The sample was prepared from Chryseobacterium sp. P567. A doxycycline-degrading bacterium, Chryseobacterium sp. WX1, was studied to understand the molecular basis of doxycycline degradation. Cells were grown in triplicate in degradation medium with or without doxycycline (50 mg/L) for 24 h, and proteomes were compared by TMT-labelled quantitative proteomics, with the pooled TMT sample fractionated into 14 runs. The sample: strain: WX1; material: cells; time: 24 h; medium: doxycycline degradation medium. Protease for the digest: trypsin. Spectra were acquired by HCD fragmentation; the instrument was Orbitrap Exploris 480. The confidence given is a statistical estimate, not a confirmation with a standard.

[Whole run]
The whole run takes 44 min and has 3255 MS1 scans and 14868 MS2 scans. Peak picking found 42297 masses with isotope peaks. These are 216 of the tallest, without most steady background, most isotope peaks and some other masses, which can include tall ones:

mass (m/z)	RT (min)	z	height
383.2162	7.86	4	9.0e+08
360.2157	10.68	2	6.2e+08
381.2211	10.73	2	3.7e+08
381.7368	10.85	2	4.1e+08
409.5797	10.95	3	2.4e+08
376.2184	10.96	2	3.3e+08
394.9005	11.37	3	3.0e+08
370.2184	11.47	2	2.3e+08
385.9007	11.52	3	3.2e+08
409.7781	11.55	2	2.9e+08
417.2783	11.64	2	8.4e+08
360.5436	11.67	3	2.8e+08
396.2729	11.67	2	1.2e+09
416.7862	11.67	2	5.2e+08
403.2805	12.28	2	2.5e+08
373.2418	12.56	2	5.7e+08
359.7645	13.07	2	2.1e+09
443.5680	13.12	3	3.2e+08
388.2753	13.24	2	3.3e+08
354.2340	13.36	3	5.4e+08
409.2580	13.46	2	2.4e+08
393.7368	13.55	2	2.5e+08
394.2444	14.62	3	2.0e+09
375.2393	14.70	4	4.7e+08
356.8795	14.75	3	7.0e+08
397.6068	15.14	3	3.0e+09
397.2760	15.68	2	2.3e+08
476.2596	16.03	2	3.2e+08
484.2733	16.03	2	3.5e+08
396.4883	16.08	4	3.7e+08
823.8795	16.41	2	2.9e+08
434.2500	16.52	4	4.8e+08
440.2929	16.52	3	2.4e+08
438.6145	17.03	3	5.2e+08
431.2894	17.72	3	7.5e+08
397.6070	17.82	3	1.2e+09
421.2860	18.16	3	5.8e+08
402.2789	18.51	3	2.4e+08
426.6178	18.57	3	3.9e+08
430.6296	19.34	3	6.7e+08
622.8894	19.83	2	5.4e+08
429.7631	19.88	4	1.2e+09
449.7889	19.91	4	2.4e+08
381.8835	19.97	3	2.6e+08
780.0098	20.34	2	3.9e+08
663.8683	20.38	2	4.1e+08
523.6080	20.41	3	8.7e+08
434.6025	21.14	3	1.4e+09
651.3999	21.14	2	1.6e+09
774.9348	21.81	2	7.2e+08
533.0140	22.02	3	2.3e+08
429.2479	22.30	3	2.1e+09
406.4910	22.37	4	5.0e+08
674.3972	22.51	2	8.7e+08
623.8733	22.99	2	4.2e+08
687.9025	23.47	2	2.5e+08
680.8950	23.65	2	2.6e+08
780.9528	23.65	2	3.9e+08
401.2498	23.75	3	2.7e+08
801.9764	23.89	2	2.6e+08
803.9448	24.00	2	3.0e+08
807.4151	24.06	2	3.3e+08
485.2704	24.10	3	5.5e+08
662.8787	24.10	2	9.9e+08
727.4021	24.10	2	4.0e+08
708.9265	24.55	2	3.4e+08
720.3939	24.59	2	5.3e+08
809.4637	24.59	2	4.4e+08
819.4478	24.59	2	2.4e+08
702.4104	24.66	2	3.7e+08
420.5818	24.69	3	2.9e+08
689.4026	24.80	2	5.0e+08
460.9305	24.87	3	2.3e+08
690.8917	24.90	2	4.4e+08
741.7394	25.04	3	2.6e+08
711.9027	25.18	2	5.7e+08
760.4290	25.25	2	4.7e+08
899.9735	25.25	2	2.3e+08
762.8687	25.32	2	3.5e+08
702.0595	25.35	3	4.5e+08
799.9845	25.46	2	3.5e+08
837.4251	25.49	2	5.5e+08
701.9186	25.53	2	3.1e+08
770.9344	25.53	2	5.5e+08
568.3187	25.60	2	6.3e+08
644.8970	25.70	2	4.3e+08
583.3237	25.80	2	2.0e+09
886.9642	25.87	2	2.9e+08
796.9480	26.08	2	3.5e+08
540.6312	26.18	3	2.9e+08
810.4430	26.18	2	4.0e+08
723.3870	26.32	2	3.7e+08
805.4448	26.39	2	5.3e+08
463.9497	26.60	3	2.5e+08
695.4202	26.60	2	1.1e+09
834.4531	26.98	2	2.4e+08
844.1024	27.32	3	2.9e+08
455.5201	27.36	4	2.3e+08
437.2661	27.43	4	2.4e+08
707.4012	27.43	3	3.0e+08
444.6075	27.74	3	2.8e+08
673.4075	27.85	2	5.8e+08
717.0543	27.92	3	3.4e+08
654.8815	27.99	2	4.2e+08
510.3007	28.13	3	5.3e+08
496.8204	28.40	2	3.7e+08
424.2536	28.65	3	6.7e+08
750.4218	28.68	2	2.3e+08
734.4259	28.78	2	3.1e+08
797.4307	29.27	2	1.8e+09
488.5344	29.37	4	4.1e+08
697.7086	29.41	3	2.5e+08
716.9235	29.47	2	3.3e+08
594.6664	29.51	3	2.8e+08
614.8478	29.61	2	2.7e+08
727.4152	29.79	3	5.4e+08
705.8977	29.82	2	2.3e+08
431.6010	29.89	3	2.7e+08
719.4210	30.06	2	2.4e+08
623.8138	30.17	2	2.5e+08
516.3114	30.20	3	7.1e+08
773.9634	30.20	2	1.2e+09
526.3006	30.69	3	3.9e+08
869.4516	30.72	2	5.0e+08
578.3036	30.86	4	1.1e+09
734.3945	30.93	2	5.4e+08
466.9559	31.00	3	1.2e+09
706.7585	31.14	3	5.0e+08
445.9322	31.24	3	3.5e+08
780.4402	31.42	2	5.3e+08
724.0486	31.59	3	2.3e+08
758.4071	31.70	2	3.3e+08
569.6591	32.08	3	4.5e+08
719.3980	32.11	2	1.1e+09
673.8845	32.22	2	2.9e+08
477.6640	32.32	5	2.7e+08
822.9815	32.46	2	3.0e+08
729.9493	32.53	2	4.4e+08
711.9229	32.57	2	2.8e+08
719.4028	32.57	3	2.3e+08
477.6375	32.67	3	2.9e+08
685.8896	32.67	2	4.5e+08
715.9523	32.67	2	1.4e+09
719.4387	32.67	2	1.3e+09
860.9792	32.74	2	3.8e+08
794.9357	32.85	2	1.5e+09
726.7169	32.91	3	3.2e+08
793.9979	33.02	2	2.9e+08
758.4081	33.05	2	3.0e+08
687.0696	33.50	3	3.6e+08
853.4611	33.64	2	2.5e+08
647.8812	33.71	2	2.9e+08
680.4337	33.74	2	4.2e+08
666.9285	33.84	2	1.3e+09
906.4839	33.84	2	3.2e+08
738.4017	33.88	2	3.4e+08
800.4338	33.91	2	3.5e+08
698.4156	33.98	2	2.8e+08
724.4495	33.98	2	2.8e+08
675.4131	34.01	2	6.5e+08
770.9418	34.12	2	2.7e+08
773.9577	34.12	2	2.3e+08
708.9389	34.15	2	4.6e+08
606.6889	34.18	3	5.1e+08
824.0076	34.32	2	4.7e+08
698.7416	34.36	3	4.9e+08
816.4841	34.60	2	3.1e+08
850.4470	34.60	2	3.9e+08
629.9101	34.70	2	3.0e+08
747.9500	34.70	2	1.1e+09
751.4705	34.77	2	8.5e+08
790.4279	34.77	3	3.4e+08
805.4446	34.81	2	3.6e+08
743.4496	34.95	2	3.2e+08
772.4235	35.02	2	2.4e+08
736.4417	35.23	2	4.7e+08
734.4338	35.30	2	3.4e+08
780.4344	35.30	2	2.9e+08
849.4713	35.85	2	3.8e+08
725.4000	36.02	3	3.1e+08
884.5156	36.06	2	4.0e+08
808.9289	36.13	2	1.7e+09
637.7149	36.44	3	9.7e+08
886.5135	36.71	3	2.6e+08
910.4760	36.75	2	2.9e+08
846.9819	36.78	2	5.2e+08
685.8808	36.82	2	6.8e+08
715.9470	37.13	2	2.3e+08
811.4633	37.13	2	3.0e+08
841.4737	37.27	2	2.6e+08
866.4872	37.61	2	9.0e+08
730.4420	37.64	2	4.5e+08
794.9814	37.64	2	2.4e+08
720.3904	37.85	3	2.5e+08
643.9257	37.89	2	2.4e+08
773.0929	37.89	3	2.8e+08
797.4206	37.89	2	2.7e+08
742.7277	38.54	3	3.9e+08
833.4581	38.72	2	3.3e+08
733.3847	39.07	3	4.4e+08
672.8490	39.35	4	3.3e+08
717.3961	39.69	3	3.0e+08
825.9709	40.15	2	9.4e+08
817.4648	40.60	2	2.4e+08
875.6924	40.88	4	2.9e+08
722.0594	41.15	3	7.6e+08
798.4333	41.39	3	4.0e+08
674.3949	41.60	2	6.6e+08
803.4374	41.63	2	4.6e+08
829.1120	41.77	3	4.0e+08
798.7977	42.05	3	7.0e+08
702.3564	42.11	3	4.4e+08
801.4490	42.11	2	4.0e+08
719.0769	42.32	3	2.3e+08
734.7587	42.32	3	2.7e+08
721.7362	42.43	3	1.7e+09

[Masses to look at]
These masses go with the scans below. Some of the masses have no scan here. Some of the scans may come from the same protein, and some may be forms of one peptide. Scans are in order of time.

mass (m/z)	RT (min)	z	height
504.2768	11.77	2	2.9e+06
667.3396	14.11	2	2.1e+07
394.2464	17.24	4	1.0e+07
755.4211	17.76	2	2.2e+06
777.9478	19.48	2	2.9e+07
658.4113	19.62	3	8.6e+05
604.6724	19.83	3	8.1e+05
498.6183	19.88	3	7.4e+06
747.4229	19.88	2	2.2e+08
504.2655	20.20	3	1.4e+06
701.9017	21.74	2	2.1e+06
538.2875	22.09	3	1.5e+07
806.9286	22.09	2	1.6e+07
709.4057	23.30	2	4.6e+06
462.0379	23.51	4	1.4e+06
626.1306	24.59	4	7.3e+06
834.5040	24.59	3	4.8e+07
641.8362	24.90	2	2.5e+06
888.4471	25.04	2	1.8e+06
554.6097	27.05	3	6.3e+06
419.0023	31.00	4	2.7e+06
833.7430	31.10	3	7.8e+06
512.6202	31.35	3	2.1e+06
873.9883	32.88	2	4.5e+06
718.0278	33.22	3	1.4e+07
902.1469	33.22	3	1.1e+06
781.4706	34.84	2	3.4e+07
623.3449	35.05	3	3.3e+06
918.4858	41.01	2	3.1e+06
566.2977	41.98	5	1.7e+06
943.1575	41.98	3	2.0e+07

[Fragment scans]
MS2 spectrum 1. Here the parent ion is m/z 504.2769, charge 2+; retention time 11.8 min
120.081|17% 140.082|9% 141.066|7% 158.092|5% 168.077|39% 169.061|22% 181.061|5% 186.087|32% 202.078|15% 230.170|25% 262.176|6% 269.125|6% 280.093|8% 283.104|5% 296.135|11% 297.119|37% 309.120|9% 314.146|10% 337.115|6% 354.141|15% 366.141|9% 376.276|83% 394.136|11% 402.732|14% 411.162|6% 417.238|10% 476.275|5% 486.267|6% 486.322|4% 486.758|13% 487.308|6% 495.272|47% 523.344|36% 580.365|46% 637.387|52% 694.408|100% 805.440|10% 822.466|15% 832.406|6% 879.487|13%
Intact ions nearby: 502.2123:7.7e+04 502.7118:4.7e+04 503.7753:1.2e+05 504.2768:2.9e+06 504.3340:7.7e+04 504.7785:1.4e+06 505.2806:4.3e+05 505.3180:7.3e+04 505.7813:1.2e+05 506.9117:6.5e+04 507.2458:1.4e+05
Assignment: QGQGGGFK(tmt) (confidence 0.99)
Source protein: Translation initiation factor IF-2 (infB, A0A411DR33, Chryseobacterium indologenes)
Ion assignments:
376.276,y1+
523.344,y2+
580.365,y3+
637.387,y4+
694.408,y5+
822.466,y6+
879.487,y7+
186.087,b2+
314.146,b3+
805.440,y6-NH3+
168.077,b2-H2O+
169.061,b2-NH3+
296.135,b3-H2O+
297.119,b3-NH3+
354.141,b4-NH3+
411.162,b5-NH3+
158.092,a2+
495.272,prec-H2O++
120.081,Imm-F
230.170,whole tag

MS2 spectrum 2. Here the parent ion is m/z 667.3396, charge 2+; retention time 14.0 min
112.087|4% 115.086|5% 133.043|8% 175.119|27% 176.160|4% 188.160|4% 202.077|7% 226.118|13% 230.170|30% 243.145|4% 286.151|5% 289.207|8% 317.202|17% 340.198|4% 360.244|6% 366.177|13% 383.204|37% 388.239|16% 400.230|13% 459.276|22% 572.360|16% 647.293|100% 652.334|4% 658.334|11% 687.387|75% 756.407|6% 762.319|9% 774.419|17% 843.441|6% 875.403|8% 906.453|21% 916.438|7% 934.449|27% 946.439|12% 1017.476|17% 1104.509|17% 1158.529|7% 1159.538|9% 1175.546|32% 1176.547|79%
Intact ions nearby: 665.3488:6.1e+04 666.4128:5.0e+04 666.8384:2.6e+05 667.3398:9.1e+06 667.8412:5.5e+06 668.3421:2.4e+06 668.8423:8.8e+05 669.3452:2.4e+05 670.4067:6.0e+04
Assignment: (tmt)-SAALDSC(cam)PQR (confidence 0.99)
Source protein: Small ribosomal subunit protein uS12 (rpsL, A0A0N1KSB0, Chryseobacterium indologenes)
Ion assignments:
175.119,y1+
400.230,y3+
647.293,y5+
762.319,y6+
875.403,y7+
946.439,y8+
1017.476,y9+
317.202,b1+
388.239,b2+
459.276,b3+
572.360,b4+
687.387,b5+
774.419,b6+
934.449,b7+
286.151,y2-NH3+
383.204,y3-NH3+
756.407,b6-H2O+
916.438,b7-H2O+
289.207,a1+
360.244,a2+
906.453,a7+
658.334,prec-H2O++
226.118,int. PQ
112.087,Imm-R-NH3
133.043,Imm-C(cam)
230.170,whole tag

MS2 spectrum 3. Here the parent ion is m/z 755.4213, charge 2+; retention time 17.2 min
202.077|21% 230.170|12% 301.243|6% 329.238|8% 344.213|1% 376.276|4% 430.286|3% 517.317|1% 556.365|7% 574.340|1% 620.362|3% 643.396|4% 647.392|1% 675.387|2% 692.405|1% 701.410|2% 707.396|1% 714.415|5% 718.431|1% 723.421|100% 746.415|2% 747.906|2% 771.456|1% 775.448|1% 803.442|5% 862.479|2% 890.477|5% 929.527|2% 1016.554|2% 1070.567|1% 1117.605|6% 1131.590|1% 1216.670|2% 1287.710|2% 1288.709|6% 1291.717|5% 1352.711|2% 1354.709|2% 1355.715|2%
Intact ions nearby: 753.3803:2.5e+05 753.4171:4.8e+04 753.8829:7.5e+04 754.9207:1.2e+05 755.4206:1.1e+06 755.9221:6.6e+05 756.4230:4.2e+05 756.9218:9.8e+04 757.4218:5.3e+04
Assignment: (tmt)-VTSGTQSPM(ox)K(tmt) (confidence 0.99)
Source protein: Aminomethyltransferase (gcvT, A0A411DM20, Chryseobacterium indologenes)
Ion assignments:
376.276,y1+
620.362,y3+
707.396,y4+
329.238,b1+
430.286,b2+
517.317,b3+
574.340,b4+
675.387,b5+
803.442,b6+
890.477,b7+
556.365,y3-CH4SO+
643.396,y4-CH4SO+
771.456,y5-CH4SO+
929.527,y7-CH4SO+
1016.554,y8-CH4SO+
1117.605,y9-CH4SO+
1070.567,b9-CH4SO+
301.243,a1+
647.392,a5+
775.448,a6+
862.479,a7+
723.421,prec-CH4SO++
746.415,prec-H2O++
230.170,whole tag

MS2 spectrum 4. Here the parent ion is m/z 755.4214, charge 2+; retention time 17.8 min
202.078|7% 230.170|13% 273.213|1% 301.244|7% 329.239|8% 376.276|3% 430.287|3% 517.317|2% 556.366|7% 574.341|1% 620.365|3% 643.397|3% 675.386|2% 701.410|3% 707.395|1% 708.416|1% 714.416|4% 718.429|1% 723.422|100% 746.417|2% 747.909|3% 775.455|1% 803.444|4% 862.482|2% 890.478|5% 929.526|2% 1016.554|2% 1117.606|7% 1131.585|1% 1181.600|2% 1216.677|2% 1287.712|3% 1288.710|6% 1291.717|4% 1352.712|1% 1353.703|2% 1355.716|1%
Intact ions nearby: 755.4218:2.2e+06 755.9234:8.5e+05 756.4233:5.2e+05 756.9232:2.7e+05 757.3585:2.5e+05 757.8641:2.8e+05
Same precursor as scan 3. Recurring here: scan 3's b3+, b4+, b5+, b6+, b7+, y1+, y3+ and y4+.
Assignment: (tmt)-VTSGTQSPM(ox)K(tmt) (confidence 0.99)
Source protein: Aminomethyltransferase (gcvT, A0A411DM20, Chryseobacterium indologenes)
Ion assignments:
376.276,y1+
620.365,y3+
707.395,y4+
1181.600,y9+
329.239,b1+
430.287,b2+
517.317,b3+
574.341,b4+
675.386,b5+
803.444,b6+
890.478,b7+
556.366,y3-CH4SO+
643.397,y4-CH4SO+
929.526,y7-CH4SO+
1016.554,y8-CH4SO+
1117.606,y9-CH4SO+
301.244,a1+
775.455,a6+
862.482,a7+
723.422,prec-CH4SO++
746.417,prec-H2O++
230.170,whole tag

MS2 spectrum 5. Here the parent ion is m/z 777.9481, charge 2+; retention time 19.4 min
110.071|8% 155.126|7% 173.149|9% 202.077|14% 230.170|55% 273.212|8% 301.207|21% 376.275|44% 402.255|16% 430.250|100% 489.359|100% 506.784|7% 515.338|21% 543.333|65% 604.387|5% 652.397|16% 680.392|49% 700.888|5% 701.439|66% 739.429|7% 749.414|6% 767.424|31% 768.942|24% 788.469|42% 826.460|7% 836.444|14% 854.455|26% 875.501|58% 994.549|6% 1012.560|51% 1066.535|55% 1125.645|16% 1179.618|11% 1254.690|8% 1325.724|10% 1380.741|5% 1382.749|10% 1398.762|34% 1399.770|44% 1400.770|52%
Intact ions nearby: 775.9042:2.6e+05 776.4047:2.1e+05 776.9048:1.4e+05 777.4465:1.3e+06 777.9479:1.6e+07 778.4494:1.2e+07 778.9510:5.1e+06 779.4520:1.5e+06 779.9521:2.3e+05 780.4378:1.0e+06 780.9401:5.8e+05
Assignment: (tmt)-AEIHSSPDIK(tmt) (confidence 0.99)
Source protein: Uncharacterized protein (EU348_09640, A0A411DM40, Chryseobacterium indologenes)
Ion assignments:
376.275,y1+
489.359,y2+
604.387,y3+
701.439,y4+
788.469,y5+
875.501,y6+
1012.560,y7+
506.784,y7++
1125.645,y8+
1254.690,y9+
301.207,b1+
430.250,b2+
543.333,b3+
680.392,b4+
767.424,b5+
854.455,b6+
1066.535,b8+
1179.618,b9+
994.549,y7-H2O+
749.414,b5-H2O+
836.444,b6-H2O+
273.212,a1+
402.255,a2+
515.338,a3+
652.397,a4+
739.429,a5+
826.460,a6+
768.942,prec-H2O++
110.071,Imm-H
230.170,whole tag

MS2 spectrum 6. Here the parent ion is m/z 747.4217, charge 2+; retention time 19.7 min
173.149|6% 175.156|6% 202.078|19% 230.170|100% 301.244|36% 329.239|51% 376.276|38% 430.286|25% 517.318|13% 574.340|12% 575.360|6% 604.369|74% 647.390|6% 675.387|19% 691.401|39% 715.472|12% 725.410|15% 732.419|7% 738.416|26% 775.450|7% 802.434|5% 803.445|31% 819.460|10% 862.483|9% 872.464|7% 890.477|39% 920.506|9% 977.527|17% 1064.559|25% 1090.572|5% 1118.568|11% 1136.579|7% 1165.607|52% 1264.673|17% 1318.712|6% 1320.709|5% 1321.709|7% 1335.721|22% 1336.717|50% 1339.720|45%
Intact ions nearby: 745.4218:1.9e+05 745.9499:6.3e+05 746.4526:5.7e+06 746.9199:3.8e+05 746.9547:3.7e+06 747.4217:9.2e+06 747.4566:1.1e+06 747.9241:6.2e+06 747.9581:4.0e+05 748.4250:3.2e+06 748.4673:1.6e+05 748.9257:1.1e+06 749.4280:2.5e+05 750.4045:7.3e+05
Compared with scan 3, the neutral mass is about 16.00 Da lighter. Shared peaks include that scan's b1+, b2+, b3+, b4+, b5+, b6+, b7+ and y1+. Moved by the same mass: scan 3's y3+ to 604.369, y4+ to 691.401.
Assignment: (tmt)-VTSGTQSPMK(tmt) (confidence 0.99)
Source protein: Aminomethyltransferase (gcvT, A0A411DM20, Chryseobacterium indologenes)
Ion assignments:
376.276,y1+
604.369,y3+
691.401,y4+
819.460,y5+
920.506,y6+
977.527,y7+
1064.559,y8+
1165.607,y9+
329.239,b1+
430.286,b2+
517.318,b3+
574.340,b4+
675.387,b5+
803.445,b6+
890.477,b7+
1118.568,b9+
802.434,y5-NH3+
872.464,b7-H2O+
301.244,a1+
647.390,a5+
775.450,a6+
862.483,a7+
1090.572,a9+
738.416,prec-H2O++
230.170,whole tag

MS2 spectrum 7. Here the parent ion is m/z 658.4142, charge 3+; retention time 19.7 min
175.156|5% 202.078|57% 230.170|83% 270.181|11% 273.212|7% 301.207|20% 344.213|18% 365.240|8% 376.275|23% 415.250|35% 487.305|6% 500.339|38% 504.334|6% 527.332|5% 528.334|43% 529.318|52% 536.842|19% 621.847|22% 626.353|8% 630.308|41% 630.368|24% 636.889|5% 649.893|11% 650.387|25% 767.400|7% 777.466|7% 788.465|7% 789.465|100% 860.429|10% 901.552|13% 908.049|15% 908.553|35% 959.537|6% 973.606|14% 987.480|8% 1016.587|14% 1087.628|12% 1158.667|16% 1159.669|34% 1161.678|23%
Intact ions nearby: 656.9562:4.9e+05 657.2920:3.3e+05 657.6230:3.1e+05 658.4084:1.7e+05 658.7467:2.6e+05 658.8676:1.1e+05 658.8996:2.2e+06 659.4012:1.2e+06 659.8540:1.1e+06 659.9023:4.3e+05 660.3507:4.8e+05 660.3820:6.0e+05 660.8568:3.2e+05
Assignment: (tmt)-KEEVK(tmt)PVETVK(tmt) (confidence 0.20); K(tmt)EEVK(tmt)PVETVK(tmt) (confidence 0.10)
Source protein: Translation initiation factor IF-2 (infB, A0A411DR33, Chryseobacterium indologenes), if the peptide is right
Ion assignments (first sequence):
376.275,y1+
901.552,y6+
487.305,b2+
536.842,b5++
344.213,y4-H2O++
528.334,b5-NH3++
230.170,whole tag

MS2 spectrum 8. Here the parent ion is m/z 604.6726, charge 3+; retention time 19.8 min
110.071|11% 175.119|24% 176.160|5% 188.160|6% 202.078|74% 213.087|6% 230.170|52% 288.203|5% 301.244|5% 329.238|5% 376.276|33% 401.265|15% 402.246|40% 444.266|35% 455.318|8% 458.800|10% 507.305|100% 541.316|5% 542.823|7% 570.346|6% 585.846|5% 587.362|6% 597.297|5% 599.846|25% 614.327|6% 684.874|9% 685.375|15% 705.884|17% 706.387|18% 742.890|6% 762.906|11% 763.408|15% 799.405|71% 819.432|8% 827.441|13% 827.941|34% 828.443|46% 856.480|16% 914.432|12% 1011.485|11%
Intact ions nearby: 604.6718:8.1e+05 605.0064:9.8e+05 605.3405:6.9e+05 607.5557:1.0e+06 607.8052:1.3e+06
Assignment: (tmt)-VDK(tmt)PN(deam)ANPDNIR (confidence 0.99)
Source protein: Translation initiation factor IF-2 (infB, A0A411DR33, Chryseobacterium indologenes)
Ion assignments:
175.119,y1+
288.203,y2+
402.246,y3+
614.327,y5+
799.405,y7+
914.432,y8+
1011.485,y9+
684.874,y10++
329.238,b1+
444.266,b2+
401.265,b3++
507.305,b5++
542.823,b6++
599.846,b7++
705.884,b9++
762.906,b10++
597.297,y5-NH3+
301.244,a1+
213.087,int. PN(deam)
455.318,int. K(tmt)P
570.346,int. DK(tmt)P
685.375,int. DK(tmt)PN(deam)
230.170,whole tag
706.387,b9++ M+1
763.408,b10++ M+1

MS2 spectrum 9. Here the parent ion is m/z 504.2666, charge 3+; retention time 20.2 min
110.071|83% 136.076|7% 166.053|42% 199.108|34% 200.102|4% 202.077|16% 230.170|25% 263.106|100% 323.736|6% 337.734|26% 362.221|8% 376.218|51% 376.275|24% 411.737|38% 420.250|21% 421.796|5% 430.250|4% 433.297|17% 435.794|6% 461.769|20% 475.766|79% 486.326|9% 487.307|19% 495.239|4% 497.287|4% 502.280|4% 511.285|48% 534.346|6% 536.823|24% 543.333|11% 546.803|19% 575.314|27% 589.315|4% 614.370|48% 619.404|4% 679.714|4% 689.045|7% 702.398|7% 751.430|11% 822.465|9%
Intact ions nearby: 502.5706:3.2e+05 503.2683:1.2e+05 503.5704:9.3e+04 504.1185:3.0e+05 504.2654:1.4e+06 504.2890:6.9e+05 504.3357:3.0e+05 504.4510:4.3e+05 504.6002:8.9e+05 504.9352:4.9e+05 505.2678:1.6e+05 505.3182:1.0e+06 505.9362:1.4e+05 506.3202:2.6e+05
Assignment: (tmt)-EAIAHAQAAGVPM(ox) (confidence 0.99)
Source protein: Translation initiation factor IF-2 (infB, A0A411DR33, Chryseobacterium indologenes)
Ion assignments:
166.053,y1+
263.106,y2+
430.250,b2+
543.333,b3+
614.370,b4+
751.430,b5+
376.218,b5++
822.465,b6+
411.737,b6++
475.766,b7++
511.285,b8++
546.803,b9++
575.314,b10++
199.108,y2-CH4SO+
502.280,b8-H2O++
200.102,int. AQ
110.071,Imm-H
230.170,whole tag

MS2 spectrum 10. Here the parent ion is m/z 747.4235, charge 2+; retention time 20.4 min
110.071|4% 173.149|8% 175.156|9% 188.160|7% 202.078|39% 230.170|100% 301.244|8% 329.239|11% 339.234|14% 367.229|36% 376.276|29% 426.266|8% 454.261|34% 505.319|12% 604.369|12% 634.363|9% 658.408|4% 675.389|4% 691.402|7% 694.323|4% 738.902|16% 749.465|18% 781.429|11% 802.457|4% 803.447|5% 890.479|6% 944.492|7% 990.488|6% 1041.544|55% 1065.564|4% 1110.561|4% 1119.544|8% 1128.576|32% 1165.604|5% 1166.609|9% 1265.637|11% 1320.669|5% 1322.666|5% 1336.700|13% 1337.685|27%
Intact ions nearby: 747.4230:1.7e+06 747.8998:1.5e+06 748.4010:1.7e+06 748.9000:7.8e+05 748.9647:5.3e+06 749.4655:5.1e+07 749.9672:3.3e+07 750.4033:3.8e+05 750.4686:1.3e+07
The same precursor as scan 6. Shared peaks include scan 6's b1+, b5+, b6+, b7+, y1+, y3+, y4+ and y9+.
Assignment: (tmt)-VTSGTQSPMK(tmt) (confidence 0.99)
Source protein: Aminomethyltransferase (gcvT, A0A411DM20, Chryseobacterium indologenes)
Ion assignments:
376.276,y1+
604.369,y3+
691.402,y4+
1165.604,y9+
329.239,b1+
675.389,b5+
803.447,b6+
890.479,b7+
301.244,a1+
230.170,whole tag

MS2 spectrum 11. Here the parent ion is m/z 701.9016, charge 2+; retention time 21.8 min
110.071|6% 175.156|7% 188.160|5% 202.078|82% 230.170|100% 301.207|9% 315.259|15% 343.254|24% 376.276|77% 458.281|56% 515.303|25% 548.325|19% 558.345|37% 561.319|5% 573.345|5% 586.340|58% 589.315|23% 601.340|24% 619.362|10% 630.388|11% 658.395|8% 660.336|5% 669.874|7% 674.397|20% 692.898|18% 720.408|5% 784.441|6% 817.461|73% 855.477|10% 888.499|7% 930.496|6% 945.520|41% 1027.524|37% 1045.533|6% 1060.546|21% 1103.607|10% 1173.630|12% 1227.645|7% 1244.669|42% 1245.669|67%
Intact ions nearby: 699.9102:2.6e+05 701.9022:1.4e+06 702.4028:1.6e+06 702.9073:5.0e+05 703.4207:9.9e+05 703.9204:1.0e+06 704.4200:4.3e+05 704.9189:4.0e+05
Assignment: (tmt)-LDGAPTAGDK(tmt) (confidence 0.99)
Source protein: Translation initiation factor IF-2 (infB, A0A411DR33, Chryseobacterium indologenes)
Ion assignments:
376.276,y1+
548.325,y3+
619.362,y4+
720.408,y5+
817.461,y6+
888.499,y7+
945.520,y8+
1060.546,y9+
343.254,b1+
458.281,b2+
515.303,b3+
586.340,b4+
784.441,b6+
855.477,b7+
1027.524,b9+
315.259,a1+
558.345,a4+
692.898,prec-H2O++
230.170,whole tag

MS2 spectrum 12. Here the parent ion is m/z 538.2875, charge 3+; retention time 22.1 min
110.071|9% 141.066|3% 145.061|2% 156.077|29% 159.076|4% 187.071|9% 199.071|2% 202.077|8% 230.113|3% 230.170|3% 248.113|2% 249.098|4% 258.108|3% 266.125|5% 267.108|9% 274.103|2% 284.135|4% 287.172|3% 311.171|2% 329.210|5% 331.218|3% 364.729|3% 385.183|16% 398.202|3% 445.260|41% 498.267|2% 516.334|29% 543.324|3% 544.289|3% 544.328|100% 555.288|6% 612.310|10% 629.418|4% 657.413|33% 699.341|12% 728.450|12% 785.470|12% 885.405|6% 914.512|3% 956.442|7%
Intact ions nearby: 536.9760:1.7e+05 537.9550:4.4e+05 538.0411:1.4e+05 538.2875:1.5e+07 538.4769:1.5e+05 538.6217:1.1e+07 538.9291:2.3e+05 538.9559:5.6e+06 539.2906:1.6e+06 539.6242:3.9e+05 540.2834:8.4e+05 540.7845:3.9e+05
Assignment: (tmt)-TNVIAGESGGITQH (confidence 0.99)
Source protein: Translation initiation factor IF-2 (infB, A0A411DR33, Chryseobacterium indologenes)
Ion assignments:
156.077,y1+
284.135,y2+
385.183,y3+
498.267,y4+
555.288,y5+
612.310,y6+
699.341,y7+
885.405,y9+
956.442,y10+
331.218,b1+
445.260,b2+
544.328,b3+
657.413,b4+
728.450,b5+
785.470,b6+
914.512,b7+
266.125,y2-H2O+
267.108,y2-NH3+
516.334,a3+
629.418,a4+
145.061,int. SG
159.076,int. GE-CO
187.071,int. GE
230.113,int. TQ
258.108,int. AGE
274.103,int. GES
110.071,Imm-H
230.170,whole tag

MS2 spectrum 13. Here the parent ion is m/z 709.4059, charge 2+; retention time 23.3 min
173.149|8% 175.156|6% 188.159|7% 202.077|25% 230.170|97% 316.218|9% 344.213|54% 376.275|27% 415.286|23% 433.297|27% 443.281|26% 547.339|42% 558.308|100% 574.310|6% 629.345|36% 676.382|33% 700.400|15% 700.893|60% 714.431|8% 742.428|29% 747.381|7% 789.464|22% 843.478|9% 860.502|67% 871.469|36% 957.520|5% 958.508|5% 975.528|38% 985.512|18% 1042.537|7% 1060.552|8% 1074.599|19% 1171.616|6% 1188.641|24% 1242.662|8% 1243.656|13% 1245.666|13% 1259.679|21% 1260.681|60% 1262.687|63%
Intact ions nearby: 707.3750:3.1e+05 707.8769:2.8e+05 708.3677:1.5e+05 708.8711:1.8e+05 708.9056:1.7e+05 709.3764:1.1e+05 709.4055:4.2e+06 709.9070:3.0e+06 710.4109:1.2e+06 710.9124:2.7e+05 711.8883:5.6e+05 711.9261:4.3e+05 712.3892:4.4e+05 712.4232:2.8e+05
Assignment: (tmt)-NVDALENGK(tmt) (confidence 0.99)
Source protein: Aminomethyltransferase (gcvT, A0A411DM20, Chryseobacterium indologenes)
Ion assignments:
376.275,y1+
433.297,y2+
547.339,y3+
676.382,y4+
789.464,y5+
860.502,y6+
975.528,y7+
1074.599,y8+
344.213,b1+
443.281,b2+
558.308,b3+
629.345,b4+
742.428,b5+
871.469,b6+
985.512,b7+
1042.537,b8+
843.478,y6-NH3+
957.520,y7-H2O+
958.508,y7-NH3+
316.218,a1+
415.286,a2+
714.431,a5+
700.400,prec-H2O++
700.893,prec-NH3++
230.170,whole tag

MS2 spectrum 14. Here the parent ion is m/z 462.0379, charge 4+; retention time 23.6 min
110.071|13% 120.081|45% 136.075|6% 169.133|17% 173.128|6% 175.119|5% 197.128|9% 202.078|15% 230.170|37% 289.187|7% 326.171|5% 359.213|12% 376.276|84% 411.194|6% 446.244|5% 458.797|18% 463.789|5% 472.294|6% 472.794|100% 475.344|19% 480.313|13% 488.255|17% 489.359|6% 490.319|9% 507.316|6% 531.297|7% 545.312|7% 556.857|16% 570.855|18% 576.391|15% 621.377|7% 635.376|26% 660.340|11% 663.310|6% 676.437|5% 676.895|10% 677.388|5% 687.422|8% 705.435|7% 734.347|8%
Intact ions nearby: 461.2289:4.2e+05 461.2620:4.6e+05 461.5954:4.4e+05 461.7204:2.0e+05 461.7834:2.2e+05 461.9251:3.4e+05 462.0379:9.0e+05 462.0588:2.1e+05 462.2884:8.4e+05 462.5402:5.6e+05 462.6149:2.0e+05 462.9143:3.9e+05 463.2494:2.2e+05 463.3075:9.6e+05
Assignment: (tmt)-EEVK(tmt)PVETVK(tmt) (confidence 0.98)
Source protein: Translation initiation factor IF-2 (infB, A0A411DR33, Chryseobacterium indologenes)
Ion assignments:
376.276,y1+
475.344,y2+
576.391,y3+
705.435,y4+
359.213,b1+
488.255,b2+
472.794,b4++
570.855,b6++
635.376,b7++
687.422,y4-H2O+
463.789,b4-H2O++
676.895,b8-H2O++
677.388,b8-NH3++
169.133,int. PV-CO
197.128,int. PV
326.171,int. PVE
230.170,whole tag

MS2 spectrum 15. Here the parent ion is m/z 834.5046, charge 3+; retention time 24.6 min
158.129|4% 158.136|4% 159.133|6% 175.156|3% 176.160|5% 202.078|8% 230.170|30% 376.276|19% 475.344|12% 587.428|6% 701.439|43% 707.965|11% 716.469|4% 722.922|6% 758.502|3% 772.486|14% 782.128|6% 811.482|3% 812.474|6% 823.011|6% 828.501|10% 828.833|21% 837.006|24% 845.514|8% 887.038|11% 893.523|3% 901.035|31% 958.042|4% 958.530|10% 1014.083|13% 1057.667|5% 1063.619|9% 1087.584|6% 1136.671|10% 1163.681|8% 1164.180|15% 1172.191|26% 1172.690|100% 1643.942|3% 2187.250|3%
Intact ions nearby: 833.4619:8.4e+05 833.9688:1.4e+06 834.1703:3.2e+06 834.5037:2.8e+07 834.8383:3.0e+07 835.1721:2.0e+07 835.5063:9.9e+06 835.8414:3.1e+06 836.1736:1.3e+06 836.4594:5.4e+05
Assignment: (tmt)-K(tmt)EEIVK(tmt)EEQPEVK(tmt) (confidence 0.99)
Source protein: Translation initiation factor IF-2 (infB, A0A411DR33, Chryseobacterium indologenes)
Ion assignments:
376.276,y1+
475.344,y2+
701.439,y4+
1087.584,y7+
722.922,y8++
893.523,y11++
958.042,y12++
587.428,b1+
716.469,b2+
845.514,b3+
1057.667,b5+
707.965,b6++
772.486,b7++
837.006,b8++
901.035,b9++
1014.083,b11++
1063.619,b12++
811.482,y5-H2O+
812.474,y5-NH3+
828.501,prec-H2O+++
828.833,prec-NH3+++
230.170,whole tag

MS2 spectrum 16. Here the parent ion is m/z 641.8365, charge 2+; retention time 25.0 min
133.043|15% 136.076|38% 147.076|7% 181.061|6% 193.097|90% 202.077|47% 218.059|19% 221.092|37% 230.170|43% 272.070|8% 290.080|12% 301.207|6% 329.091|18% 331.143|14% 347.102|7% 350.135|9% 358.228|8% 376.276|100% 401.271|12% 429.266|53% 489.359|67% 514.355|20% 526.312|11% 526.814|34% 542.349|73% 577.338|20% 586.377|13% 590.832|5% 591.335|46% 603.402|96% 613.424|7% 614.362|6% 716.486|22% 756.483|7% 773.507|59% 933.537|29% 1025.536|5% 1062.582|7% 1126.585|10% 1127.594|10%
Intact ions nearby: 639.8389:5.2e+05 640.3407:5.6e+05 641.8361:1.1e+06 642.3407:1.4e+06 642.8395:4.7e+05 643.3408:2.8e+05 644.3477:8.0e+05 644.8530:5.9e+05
Assignment: GYEC(cam)GLNLK(tmt) (confidence 0.99)
Source protein: Translation initiation factor IF-2 (infB, A0A411DR33, Chryseobacterium indologenes)
Ion assignments:
376.276,y1+
489.359,y2+
603.402,y3+
716.486,y4+
773.507,y5+
933.537,y6+
1062.582,y7+
221.092,b2+
350.135,b3+
586.377,y3-NH3+
756.483,y5-NH3+
193.097,a2+
218.059,int. C(cam)G
272.070,int. EC(cam)-H2O
290.080,int. EC(cam)
329.091,int. EC(cam)G-H2O
331.143,int. C(cam)GL
347.102,int. EC(cam)G
133.043,Imm-C(cam)
136.076,Imm-Y
230.170,whole tag

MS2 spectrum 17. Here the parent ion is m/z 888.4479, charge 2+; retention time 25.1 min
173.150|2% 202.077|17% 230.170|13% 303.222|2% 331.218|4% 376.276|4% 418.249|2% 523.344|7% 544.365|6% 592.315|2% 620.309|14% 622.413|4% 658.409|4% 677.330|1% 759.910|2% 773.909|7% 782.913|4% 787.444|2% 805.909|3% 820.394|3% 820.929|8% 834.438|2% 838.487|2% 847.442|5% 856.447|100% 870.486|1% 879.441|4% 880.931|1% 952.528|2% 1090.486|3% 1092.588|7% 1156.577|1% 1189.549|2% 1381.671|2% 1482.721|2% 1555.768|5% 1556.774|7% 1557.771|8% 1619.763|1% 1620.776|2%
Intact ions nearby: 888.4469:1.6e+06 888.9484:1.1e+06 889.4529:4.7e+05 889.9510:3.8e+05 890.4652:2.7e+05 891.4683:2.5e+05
Assignment: (tmt)-TSSDGM(ox)NSEVK(tmt)F (confidence 0.99)
Source protein: Uncharacterized protein (EU348_09640, A0A411DM40, Chryseobacterium indologenes)
Ion assignments:
523.344,y2+
622.413,y3+
838.487,y5+
952.528,y6+
1156.577,y8+
331.218,b1+
418.249,b2+
620.309,b4+
677.330,b5+
805.909,b11++
1092.588,y8-CH4SO+
1381.671,y11-CH4SO+
1090.486,b9-CH4SO+
1189.549,b10-CH4SO+
303.222,a1+
592.315,a4+
856.447,prec-CH4SO++
879.441,prec-H2O++
230.170,whole tag

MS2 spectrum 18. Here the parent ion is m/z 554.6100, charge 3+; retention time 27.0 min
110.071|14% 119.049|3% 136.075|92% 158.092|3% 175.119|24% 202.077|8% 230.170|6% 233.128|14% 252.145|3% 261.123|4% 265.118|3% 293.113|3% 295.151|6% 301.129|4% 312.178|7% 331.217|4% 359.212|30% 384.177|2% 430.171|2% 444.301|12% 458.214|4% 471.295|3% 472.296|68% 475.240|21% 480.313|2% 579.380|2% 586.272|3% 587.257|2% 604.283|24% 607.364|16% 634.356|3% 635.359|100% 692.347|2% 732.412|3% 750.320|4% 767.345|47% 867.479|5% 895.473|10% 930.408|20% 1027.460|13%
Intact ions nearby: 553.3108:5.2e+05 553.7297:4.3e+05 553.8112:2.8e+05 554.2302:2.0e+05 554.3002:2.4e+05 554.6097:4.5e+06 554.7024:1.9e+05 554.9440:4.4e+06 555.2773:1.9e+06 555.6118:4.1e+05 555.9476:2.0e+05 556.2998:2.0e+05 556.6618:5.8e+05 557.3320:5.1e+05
Assignment: (tmt)-ELYPYYEYHR (confidence 0.99)
Source protein: Capsular biosynthesis protein (AOB46_09100, A0A0N1KTB7, Chryseobacterium indologenes)
Ion assignments:
175.119,y1+
312.178,y2+
475.240,y3+
604.283,y4+
767.345,y5+
384.177,y5++
930.408,y6+
1027.460,y7+
359.212,b1+
472.296,b2+
635.359,b3+
732.412,b4+
895.473,b5+
158.092,y1-NH3+
295.151,y2-NH3+
458.214,y3-NH3+
586.272,y4-H2O+
587.257,y4-NH3+
750.320,y5-NH3+
331.217,a1+
444.301,a2+
607.364,a3+
867.479,a5+
233.128,int. YP-CO
261.123,int. YP
265.118,int. YE-CO
293.113,int. YE
301.129,int. YH
430.171,int. EYH
110.071,Imm-H
136.075,Imm-Y
230.170,whole tag

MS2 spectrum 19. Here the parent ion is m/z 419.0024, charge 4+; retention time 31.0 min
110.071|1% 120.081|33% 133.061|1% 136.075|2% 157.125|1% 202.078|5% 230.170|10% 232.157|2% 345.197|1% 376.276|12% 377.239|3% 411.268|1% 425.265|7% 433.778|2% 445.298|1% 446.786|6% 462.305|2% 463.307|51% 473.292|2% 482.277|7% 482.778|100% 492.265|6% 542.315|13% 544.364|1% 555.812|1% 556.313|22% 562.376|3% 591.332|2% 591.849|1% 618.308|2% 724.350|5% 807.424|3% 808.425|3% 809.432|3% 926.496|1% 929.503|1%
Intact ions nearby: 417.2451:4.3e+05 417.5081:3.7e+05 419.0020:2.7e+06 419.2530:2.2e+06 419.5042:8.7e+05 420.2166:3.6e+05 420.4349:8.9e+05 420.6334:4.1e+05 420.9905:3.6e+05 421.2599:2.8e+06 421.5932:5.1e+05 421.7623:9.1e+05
Assignment: (tmt)-FDK(tmt)DFVSK(tmt) (confidence 0.98)
Source protein: Aminomethyltransferase (gcvT, A0A411DM20, Chryseobacterium indologenes)
Ion assignments:
376.276,y1+
463.307,y2+
232.157,y2++
562.376,y3+
377.239,b1+
492.265,b2+
425.265,b3++
482.778,b4++
556.313,b5++
445.298,y2-H2O+
544.364,y3-H2O+
473.292,int. DK(tmt)
120.081,Imm-F
230.170,whole tag

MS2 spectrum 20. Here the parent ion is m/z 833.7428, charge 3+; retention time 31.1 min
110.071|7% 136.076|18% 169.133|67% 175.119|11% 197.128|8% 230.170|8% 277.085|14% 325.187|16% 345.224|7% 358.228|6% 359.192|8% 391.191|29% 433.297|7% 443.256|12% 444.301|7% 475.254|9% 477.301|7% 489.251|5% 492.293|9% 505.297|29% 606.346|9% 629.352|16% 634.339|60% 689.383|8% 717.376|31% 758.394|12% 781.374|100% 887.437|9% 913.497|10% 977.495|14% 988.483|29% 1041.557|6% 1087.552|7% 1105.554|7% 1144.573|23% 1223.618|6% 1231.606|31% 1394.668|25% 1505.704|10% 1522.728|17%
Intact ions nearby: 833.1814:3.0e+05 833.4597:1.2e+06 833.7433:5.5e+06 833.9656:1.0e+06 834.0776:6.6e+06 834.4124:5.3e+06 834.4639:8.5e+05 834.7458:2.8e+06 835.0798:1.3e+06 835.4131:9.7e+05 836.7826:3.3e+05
Assignment: (tmt)-AGFEM(ox)PVQYSGVTEEHFAVR (confidence 0.99)
Source protein: Aminomethyltransferase (gcvT, A0A411DM20, Chryseobacterium indologenes)
Ion assignments:
175.119,y1+
345.224,y3+
492.293,y4+
629.352,y5+
758.394,y6+
887.437,y7+
988.483,y8+
1087.552,y9+
1144.573,y10+
1231.606,y11+
1394.668,y12+
1522.728,y13+
358.228,b2+
505.297,b3+
634.339,b4+
781.374,b5+
977.495,b7+
1105.554,b8+
1505.704,y13-NH3+
717.376,b5-CH4SO+
913.497,b7-CH4SO+
1041.557,b8-CH4SO+
477.301,a3+
606.346,a4+
169.133,int. PV-CO
197.128,int. PV
277.085,int. EM(ox)
325.187,int. PVQ
110.071,Imm-H
136.076,Imm-Y
230.170,whole tag

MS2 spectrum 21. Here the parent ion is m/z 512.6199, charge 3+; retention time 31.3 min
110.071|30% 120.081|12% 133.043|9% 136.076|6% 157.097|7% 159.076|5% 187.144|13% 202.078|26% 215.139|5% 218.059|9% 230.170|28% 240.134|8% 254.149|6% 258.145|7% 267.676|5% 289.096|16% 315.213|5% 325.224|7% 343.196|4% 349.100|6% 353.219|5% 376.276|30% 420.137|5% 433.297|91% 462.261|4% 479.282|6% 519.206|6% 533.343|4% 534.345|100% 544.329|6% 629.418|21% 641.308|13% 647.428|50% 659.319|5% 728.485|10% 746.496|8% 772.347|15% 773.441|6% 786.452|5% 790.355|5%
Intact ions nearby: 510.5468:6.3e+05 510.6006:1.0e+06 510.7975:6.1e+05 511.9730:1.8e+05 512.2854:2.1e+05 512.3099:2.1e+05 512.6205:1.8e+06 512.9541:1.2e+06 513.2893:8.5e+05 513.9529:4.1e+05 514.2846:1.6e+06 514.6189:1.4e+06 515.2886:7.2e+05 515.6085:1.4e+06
Assignment: VGTIAGC(cam)MVLTGK(tmt) (confidence 0.99)
Source protein: Translation initiation factor IF-2 (infB, A0A411DR33, Chryseobacterium indologenes)
Ion assignments:
376.276,y1+
433.297,y2+
534.345,y3+
267.676,y3++
647.428,y4+
746.496,y5+
157.097,b2+
258.145,b3+
659.319,b7+
790.355,b8+
629.418,y4-H2O+
315.213,y4-H2O++
728.485,y5-H2O+
240.134,b3-H2O+
353.219,b4-H2O+
641.308,b7-H2O+
772.347,b8-H2O+
159.076,int. GT
187.144,int. TI-CO
215.139,int. TI
218.059,int. GC(cam)
289.096,int. AGC(cam)
343.196,int. GTIA
349.100,int. GC(cam)M
420.137,int. AGC(cam)M
133.043,Imm-C(cam)
230.170,whole tag

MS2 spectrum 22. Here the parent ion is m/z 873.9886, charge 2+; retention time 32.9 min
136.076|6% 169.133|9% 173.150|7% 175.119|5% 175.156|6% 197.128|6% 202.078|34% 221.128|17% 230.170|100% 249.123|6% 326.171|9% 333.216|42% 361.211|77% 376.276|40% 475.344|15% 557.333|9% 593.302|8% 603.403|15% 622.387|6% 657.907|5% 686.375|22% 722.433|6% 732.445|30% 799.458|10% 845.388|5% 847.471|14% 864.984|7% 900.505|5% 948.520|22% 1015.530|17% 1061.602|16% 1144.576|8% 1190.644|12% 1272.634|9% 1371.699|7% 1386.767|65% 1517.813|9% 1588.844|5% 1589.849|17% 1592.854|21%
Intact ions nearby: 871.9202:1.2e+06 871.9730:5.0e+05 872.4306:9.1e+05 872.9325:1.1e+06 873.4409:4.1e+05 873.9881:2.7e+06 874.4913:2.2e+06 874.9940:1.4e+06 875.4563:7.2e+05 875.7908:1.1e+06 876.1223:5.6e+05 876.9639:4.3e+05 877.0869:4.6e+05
Assignment: (tmt)-MPVELTDEQVK(tmt) (confidence 0.99)
Source protein: Translation initiation factor IF-2 (infB, A0A411DR33, Chryseobacterium indologenes)
Ion assignments:
376.276,y1+
475.344,y2+
603.403,y3+
732.445,y4+
847.471,y5+
948.520,y6+
1061.602,y7+
1190.644,y8+
1386.767,y10+
361.211,b1+
557.333,b3+
686.375,b4+
799.458,b5+
900.505,b6+
1015.530,b7+
1144.576,b8+
1272.634,b9+
1371.699,b10+
333.216,a1+
864.984,prec-H2O++
169.133,int. PV-CO
197.128,int. PV
326.171,int. PVE
230.170,whole tag

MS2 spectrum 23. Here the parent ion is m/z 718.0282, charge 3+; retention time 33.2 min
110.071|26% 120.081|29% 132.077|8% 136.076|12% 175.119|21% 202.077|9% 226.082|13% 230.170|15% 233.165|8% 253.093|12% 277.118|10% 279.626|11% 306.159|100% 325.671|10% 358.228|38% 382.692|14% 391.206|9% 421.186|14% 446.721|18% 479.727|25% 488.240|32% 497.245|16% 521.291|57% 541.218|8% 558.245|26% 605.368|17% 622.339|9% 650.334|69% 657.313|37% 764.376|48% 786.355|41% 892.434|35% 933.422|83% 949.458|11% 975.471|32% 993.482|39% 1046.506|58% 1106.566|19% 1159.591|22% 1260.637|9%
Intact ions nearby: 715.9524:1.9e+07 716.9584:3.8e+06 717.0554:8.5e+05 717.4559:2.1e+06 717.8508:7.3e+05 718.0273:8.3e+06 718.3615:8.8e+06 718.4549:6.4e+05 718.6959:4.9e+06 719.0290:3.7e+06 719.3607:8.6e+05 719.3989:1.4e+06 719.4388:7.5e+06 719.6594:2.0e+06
Assignment: (tmt)-QYENQTLIFEVHDMR (confidence 0.50); (tmt)-QYENQTLLFEVHDMR (confidence 0.50)
Source protein: Class I SAM-dependent methyltransferase (EG352_21875, A0AAD0Z082, Chryseobacterium indologenes)
Ion assignments (first sequence):
175.119,y1+
306.159,y2+
421.186,y3+
558.245,y4+
279.626,y4++
657.313,y5+
786.355,y6+
933.422,y7+
1046.506,y8+
1159.591,y9+
1260.637,y10+
358.228,b1+
521.291,b2+
650.334,b3+
764.376,b4+
892.434,b5+
993.482,b6+
1106.566,b7+
541.218,y4-NH3+
975.471,b6-H2O+
622.339,a3+
253.093,int. HD
277.118,int. FE
110.071,Imm-H
120.081,Imm-F
136.076,Imm-Y
230.170,whole tag

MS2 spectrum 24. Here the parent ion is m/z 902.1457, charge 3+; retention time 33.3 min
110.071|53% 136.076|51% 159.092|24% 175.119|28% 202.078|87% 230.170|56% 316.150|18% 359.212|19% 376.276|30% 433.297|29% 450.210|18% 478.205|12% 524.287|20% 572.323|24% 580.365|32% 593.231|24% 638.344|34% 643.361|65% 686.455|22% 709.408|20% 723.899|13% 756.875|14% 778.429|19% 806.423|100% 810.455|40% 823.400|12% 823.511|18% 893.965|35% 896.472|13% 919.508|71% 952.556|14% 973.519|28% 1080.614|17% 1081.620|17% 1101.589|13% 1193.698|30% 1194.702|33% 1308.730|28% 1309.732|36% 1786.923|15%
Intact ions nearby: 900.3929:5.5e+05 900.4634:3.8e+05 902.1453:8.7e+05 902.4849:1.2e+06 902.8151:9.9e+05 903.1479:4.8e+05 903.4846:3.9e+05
Assignment: (tmt)-EVNAYIPGEGHN(deam)LQEHSIVLVR (confidence 0.98)
Source protein: Small ribosomal subunit protein uS12 (rpsL, A0A0N1KSB0, Chryseobacterium indologenes)
Ion assignments:
175.119,y1+
686.455,y6+
823.511,y7+
952.556,y8+
1080.614,y9+
1193.698,y10+
1308.730,y11+
359.212,b1+
572.323,b3+
643.361,b4+
806.423,b5+
919.508,b6+
778.429,a5+
896.472,prec-NH3+++
478.205,int. PGEGH
593.231,int. PGEGHN(deam)
110.071,Imm-H
136.076,Imm-Y
230.170,whole tag
1081.620,y9+ M+1
1194.702,y10+ M+1
1309.732,y11+ M+1

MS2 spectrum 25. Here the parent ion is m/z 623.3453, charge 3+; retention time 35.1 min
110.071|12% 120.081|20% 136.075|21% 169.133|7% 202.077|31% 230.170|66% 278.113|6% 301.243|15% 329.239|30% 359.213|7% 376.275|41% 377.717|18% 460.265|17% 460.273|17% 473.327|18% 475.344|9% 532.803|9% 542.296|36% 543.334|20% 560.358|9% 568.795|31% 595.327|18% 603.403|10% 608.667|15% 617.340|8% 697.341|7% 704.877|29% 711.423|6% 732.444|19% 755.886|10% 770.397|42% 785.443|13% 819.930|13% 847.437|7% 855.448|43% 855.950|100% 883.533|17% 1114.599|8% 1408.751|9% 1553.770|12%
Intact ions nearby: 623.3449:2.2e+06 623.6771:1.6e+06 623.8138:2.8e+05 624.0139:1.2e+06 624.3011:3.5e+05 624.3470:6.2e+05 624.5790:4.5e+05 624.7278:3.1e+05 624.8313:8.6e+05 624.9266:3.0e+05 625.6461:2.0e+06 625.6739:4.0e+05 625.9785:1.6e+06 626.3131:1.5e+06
Compared with scan 22, the neutral mass is about 121.05 Da heavier. The peaks in common include scan 22's y1+, y2+ and y3+.
Assignment: (tmt)-VMPVELTDEQVK(tmt) + a sodium ion in place of a proton (+21.982 Da) (site open) (confidence 0.90)
Source protein: Translation initiation factor IF-2 (infB, A0A411DR33, Chryseobacterium indologenes)
Ion assignments:
376.275,y1+
475.344,y2+
603.403,y3+
377.717,y4++
542.296,y7++
1408.751,y10+
704.877,y10++
770.397,y11++
329.239,b1+
785.443,b5+
1114.599,b8+
301.243,a1+
617.340,prec-H2O+++
230.170,whole tag

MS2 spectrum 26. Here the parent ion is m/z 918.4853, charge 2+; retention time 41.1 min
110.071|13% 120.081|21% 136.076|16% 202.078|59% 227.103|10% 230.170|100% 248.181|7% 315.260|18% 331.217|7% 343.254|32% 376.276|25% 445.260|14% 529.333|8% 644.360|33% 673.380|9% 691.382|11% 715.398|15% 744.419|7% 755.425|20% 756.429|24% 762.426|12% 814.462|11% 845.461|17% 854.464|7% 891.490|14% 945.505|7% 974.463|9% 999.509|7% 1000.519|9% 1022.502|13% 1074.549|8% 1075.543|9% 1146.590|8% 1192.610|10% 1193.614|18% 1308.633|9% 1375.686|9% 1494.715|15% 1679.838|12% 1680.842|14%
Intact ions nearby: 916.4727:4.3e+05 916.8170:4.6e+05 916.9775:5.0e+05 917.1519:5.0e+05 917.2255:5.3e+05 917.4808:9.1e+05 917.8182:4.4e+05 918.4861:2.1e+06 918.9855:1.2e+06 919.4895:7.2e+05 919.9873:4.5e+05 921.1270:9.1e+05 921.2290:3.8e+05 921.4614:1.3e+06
Assignment: (tmt)-LWDAVMEAGK(tmt)EE (confidence 0.99)
Source protein: Aminomethyltransferase (gcvT, A0A411DM20, Chryseobacterium indologenes)
Ion assignments:
691.382,y4+
762.426,y5+
1022.502,y7+
1192.610,y9+
343.254,b1+
529.333,b2+
644.360,b3+
715.398,b4+
814.462,b5+
945.505,b6+
1074.549,b7+
315.260,a1+
230.170,whole tag
1075.543,b7+ M+1

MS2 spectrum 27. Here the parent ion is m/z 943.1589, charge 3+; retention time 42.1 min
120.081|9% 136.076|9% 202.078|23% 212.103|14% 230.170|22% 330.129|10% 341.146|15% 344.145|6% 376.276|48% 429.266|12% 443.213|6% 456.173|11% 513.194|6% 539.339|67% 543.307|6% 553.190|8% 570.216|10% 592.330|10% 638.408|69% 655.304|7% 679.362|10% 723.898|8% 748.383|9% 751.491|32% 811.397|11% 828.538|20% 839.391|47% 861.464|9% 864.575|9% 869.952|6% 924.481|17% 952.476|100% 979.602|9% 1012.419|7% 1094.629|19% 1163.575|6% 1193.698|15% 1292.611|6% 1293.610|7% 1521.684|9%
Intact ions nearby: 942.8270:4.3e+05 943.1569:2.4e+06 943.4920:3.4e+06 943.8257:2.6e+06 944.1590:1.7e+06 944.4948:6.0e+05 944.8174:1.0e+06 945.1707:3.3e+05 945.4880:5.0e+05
Assignment: (tmt)-AQYSC(cam)LPNEN(deam)GGIVDDLIVYK(tmt) (confidence 0.95)
Source protein: Aminomethyltransferase (gcvT, A0A411DM20, Chryseobacterium indologenes)
Ion assignments:
376.276,y1+
539.339,y2+
638.408,y3+
751.491,y4+
864.575,y5+
979.602,y6+
1094.629,y7+
1193.698,y8+
429.266,b2+
592.330,b3+
679.362,b4+
839.391,b5+
952.476,b6+
1163.575,b8+
1292.611,b9+
1521.684,b12+
811.397,a5+
924.481,a6+
212.103,int. PN
330.129,int. VDD
341.146,int. PNE
344.145,int. DDL
443.213,int. IVDD
456.173,int. PNEN(deam)
513.194,int. PNEN(deam)G
570.216,int. PNEN(deam)GG
136.076,Imm-Y
230.170,whole tag
1293.610,b9+ M+1

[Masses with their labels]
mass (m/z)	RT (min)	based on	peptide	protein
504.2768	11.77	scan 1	QGQGGGFK(tmt)	infB
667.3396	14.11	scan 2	(tmt)-SAALDSC(cam)PQR	rpsL
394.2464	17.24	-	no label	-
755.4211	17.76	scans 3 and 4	(tmt)-VTSGTQSPM(ox)K(tmt)	gcvT
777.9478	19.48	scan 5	(tmt)-AEIHSSPDIK(tmt)	Uncharacterized protein (A0A411DM40)
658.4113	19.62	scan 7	(tmt)-KEEVK(tmt)PVETVK(tmt) (only a guess)	infB, if the peptide is right
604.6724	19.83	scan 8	(tmt)-VDK(tmt)PN(deam)ANPDNIR	infB
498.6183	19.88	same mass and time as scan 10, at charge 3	(tmt)-VTSGTQSPMK(tmt)	gcvT
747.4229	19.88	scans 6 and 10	(tmt)-VTSGTQSPMK(tmt)	gcvT
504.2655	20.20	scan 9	(tmt)-EAIAHAQAAGVPM(ox)	infB
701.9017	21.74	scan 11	(tmt)-LDGAPTAGDK(tmt)	infB
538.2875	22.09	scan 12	(tmt)-TNVIAGESGGITQH	infB
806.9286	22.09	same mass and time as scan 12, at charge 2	(tmt)-TNVIAGESGGITQH	infB
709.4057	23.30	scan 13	(tmt)-NVDALENGK(tmt)	gcvT
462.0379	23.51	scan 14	(tmt)-EEVK(tmt)PVETVK(tmt)	infB
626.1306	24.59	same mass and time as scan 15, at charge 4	(tmt)-K(tmt)EEIVK(tmt)EEQPEVK(tmt)	infB
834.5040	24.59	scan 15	(tmt)-K(tmt)EEIVK(tmt)EEQPEVK(tmt)	infB
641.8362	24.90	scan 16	GYEC(cam)GLNLK(tmt)	infB
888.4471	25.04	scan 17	(tmt)-TSSDGM(ox)NSEVK(tmt)F	Uncharacterized protein (A0A411DM40)
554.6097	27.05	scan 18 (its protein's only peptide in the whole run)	(tmt)-ELYPYYEYHR	Capsular biosynthesis protein (A0A0N1KTB7) (rests on one peptide)
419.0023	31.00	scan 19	(tmt)-FDK(tmt)DFVSK(tmt)	gcvT
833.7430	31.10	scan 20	(tmt)-AGFEM(ox)PVQYSGVTEEHFAVR	gcvT
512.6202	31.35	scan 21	VGTIAGC(cam)MVLTGK(tmt)	infB
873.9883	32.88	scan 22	(tmt)-MPVELTDEQVK(tmt)	infB
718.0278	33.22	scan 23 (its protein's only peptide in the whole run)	(tmt)-QYENQTLIFEVHDMR (I or L uncertain)	Class I SAM-dependent methyltransferase (A0AAD0Z082) (rests on one peptide)
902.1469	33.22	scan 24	(tmt)-EVNAYIPGEGHN(deam)LQEHSIVLVR	rpsL
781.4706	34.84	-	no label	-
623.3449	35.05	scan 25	(tmt)-VMPVELTDEQVK(tmt) plus a sodium ion in place of a proton (+21.982 Da), site not determined	infB
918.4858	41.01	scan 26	(tmt)-LWDAVMEAGK(tmt)EE	gcvT
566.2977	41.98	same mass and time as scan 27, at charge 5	(tmt)-AQYSC(cam)LPNEN(deam)GGIVDDLIVYK(tmt)	gcvT
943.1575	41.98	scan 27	(tmt)-AQYSC(cam)LPNEN(deam)GGIVDDLIVYK(tmt)	gcvT

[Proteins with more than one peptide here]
- Scans 1, 8, 9, 11, 12, 14, 15, 16, 21, 22 and 25: 11 peptides of Translation initiation factor IF-2 (infB, A0A411DR33, Chryseobacterium indologenes). These scans cover residues 131-143, 181-190, 329-336, 348-359, 510-523, 578-590, 597-608, 730-739, 908-920 and 957-965 of its 989 residues. Scan 7 may belong here too.
- Scans 2 and 24: 2 peptides of Small ribosomal subunit protein uS12 (rpsL, A0A0N1KSB0, Chryseobacterium indologenes). These scans cover residues 21-30 and 62-83 of its 137 residues.
- Scans 3, 4, 6, 10, 13, 19, 20, 26 and 27: 6 peptides of Aminomethyltransferase (gcvT, A0A411DM20, Chryseobacterium indologenes). These scans cover residues 21-40, 72-101, 206-217, 260-267 and 310-319 of its 358 residues.
- Scans 5 and 17: 2 peptides of Uncharacterized protein (EU348_09640, A0A411DM40, Chryseobacterium indologenes). These scans cover residues 98-107 and 110-121 of its 121 residues.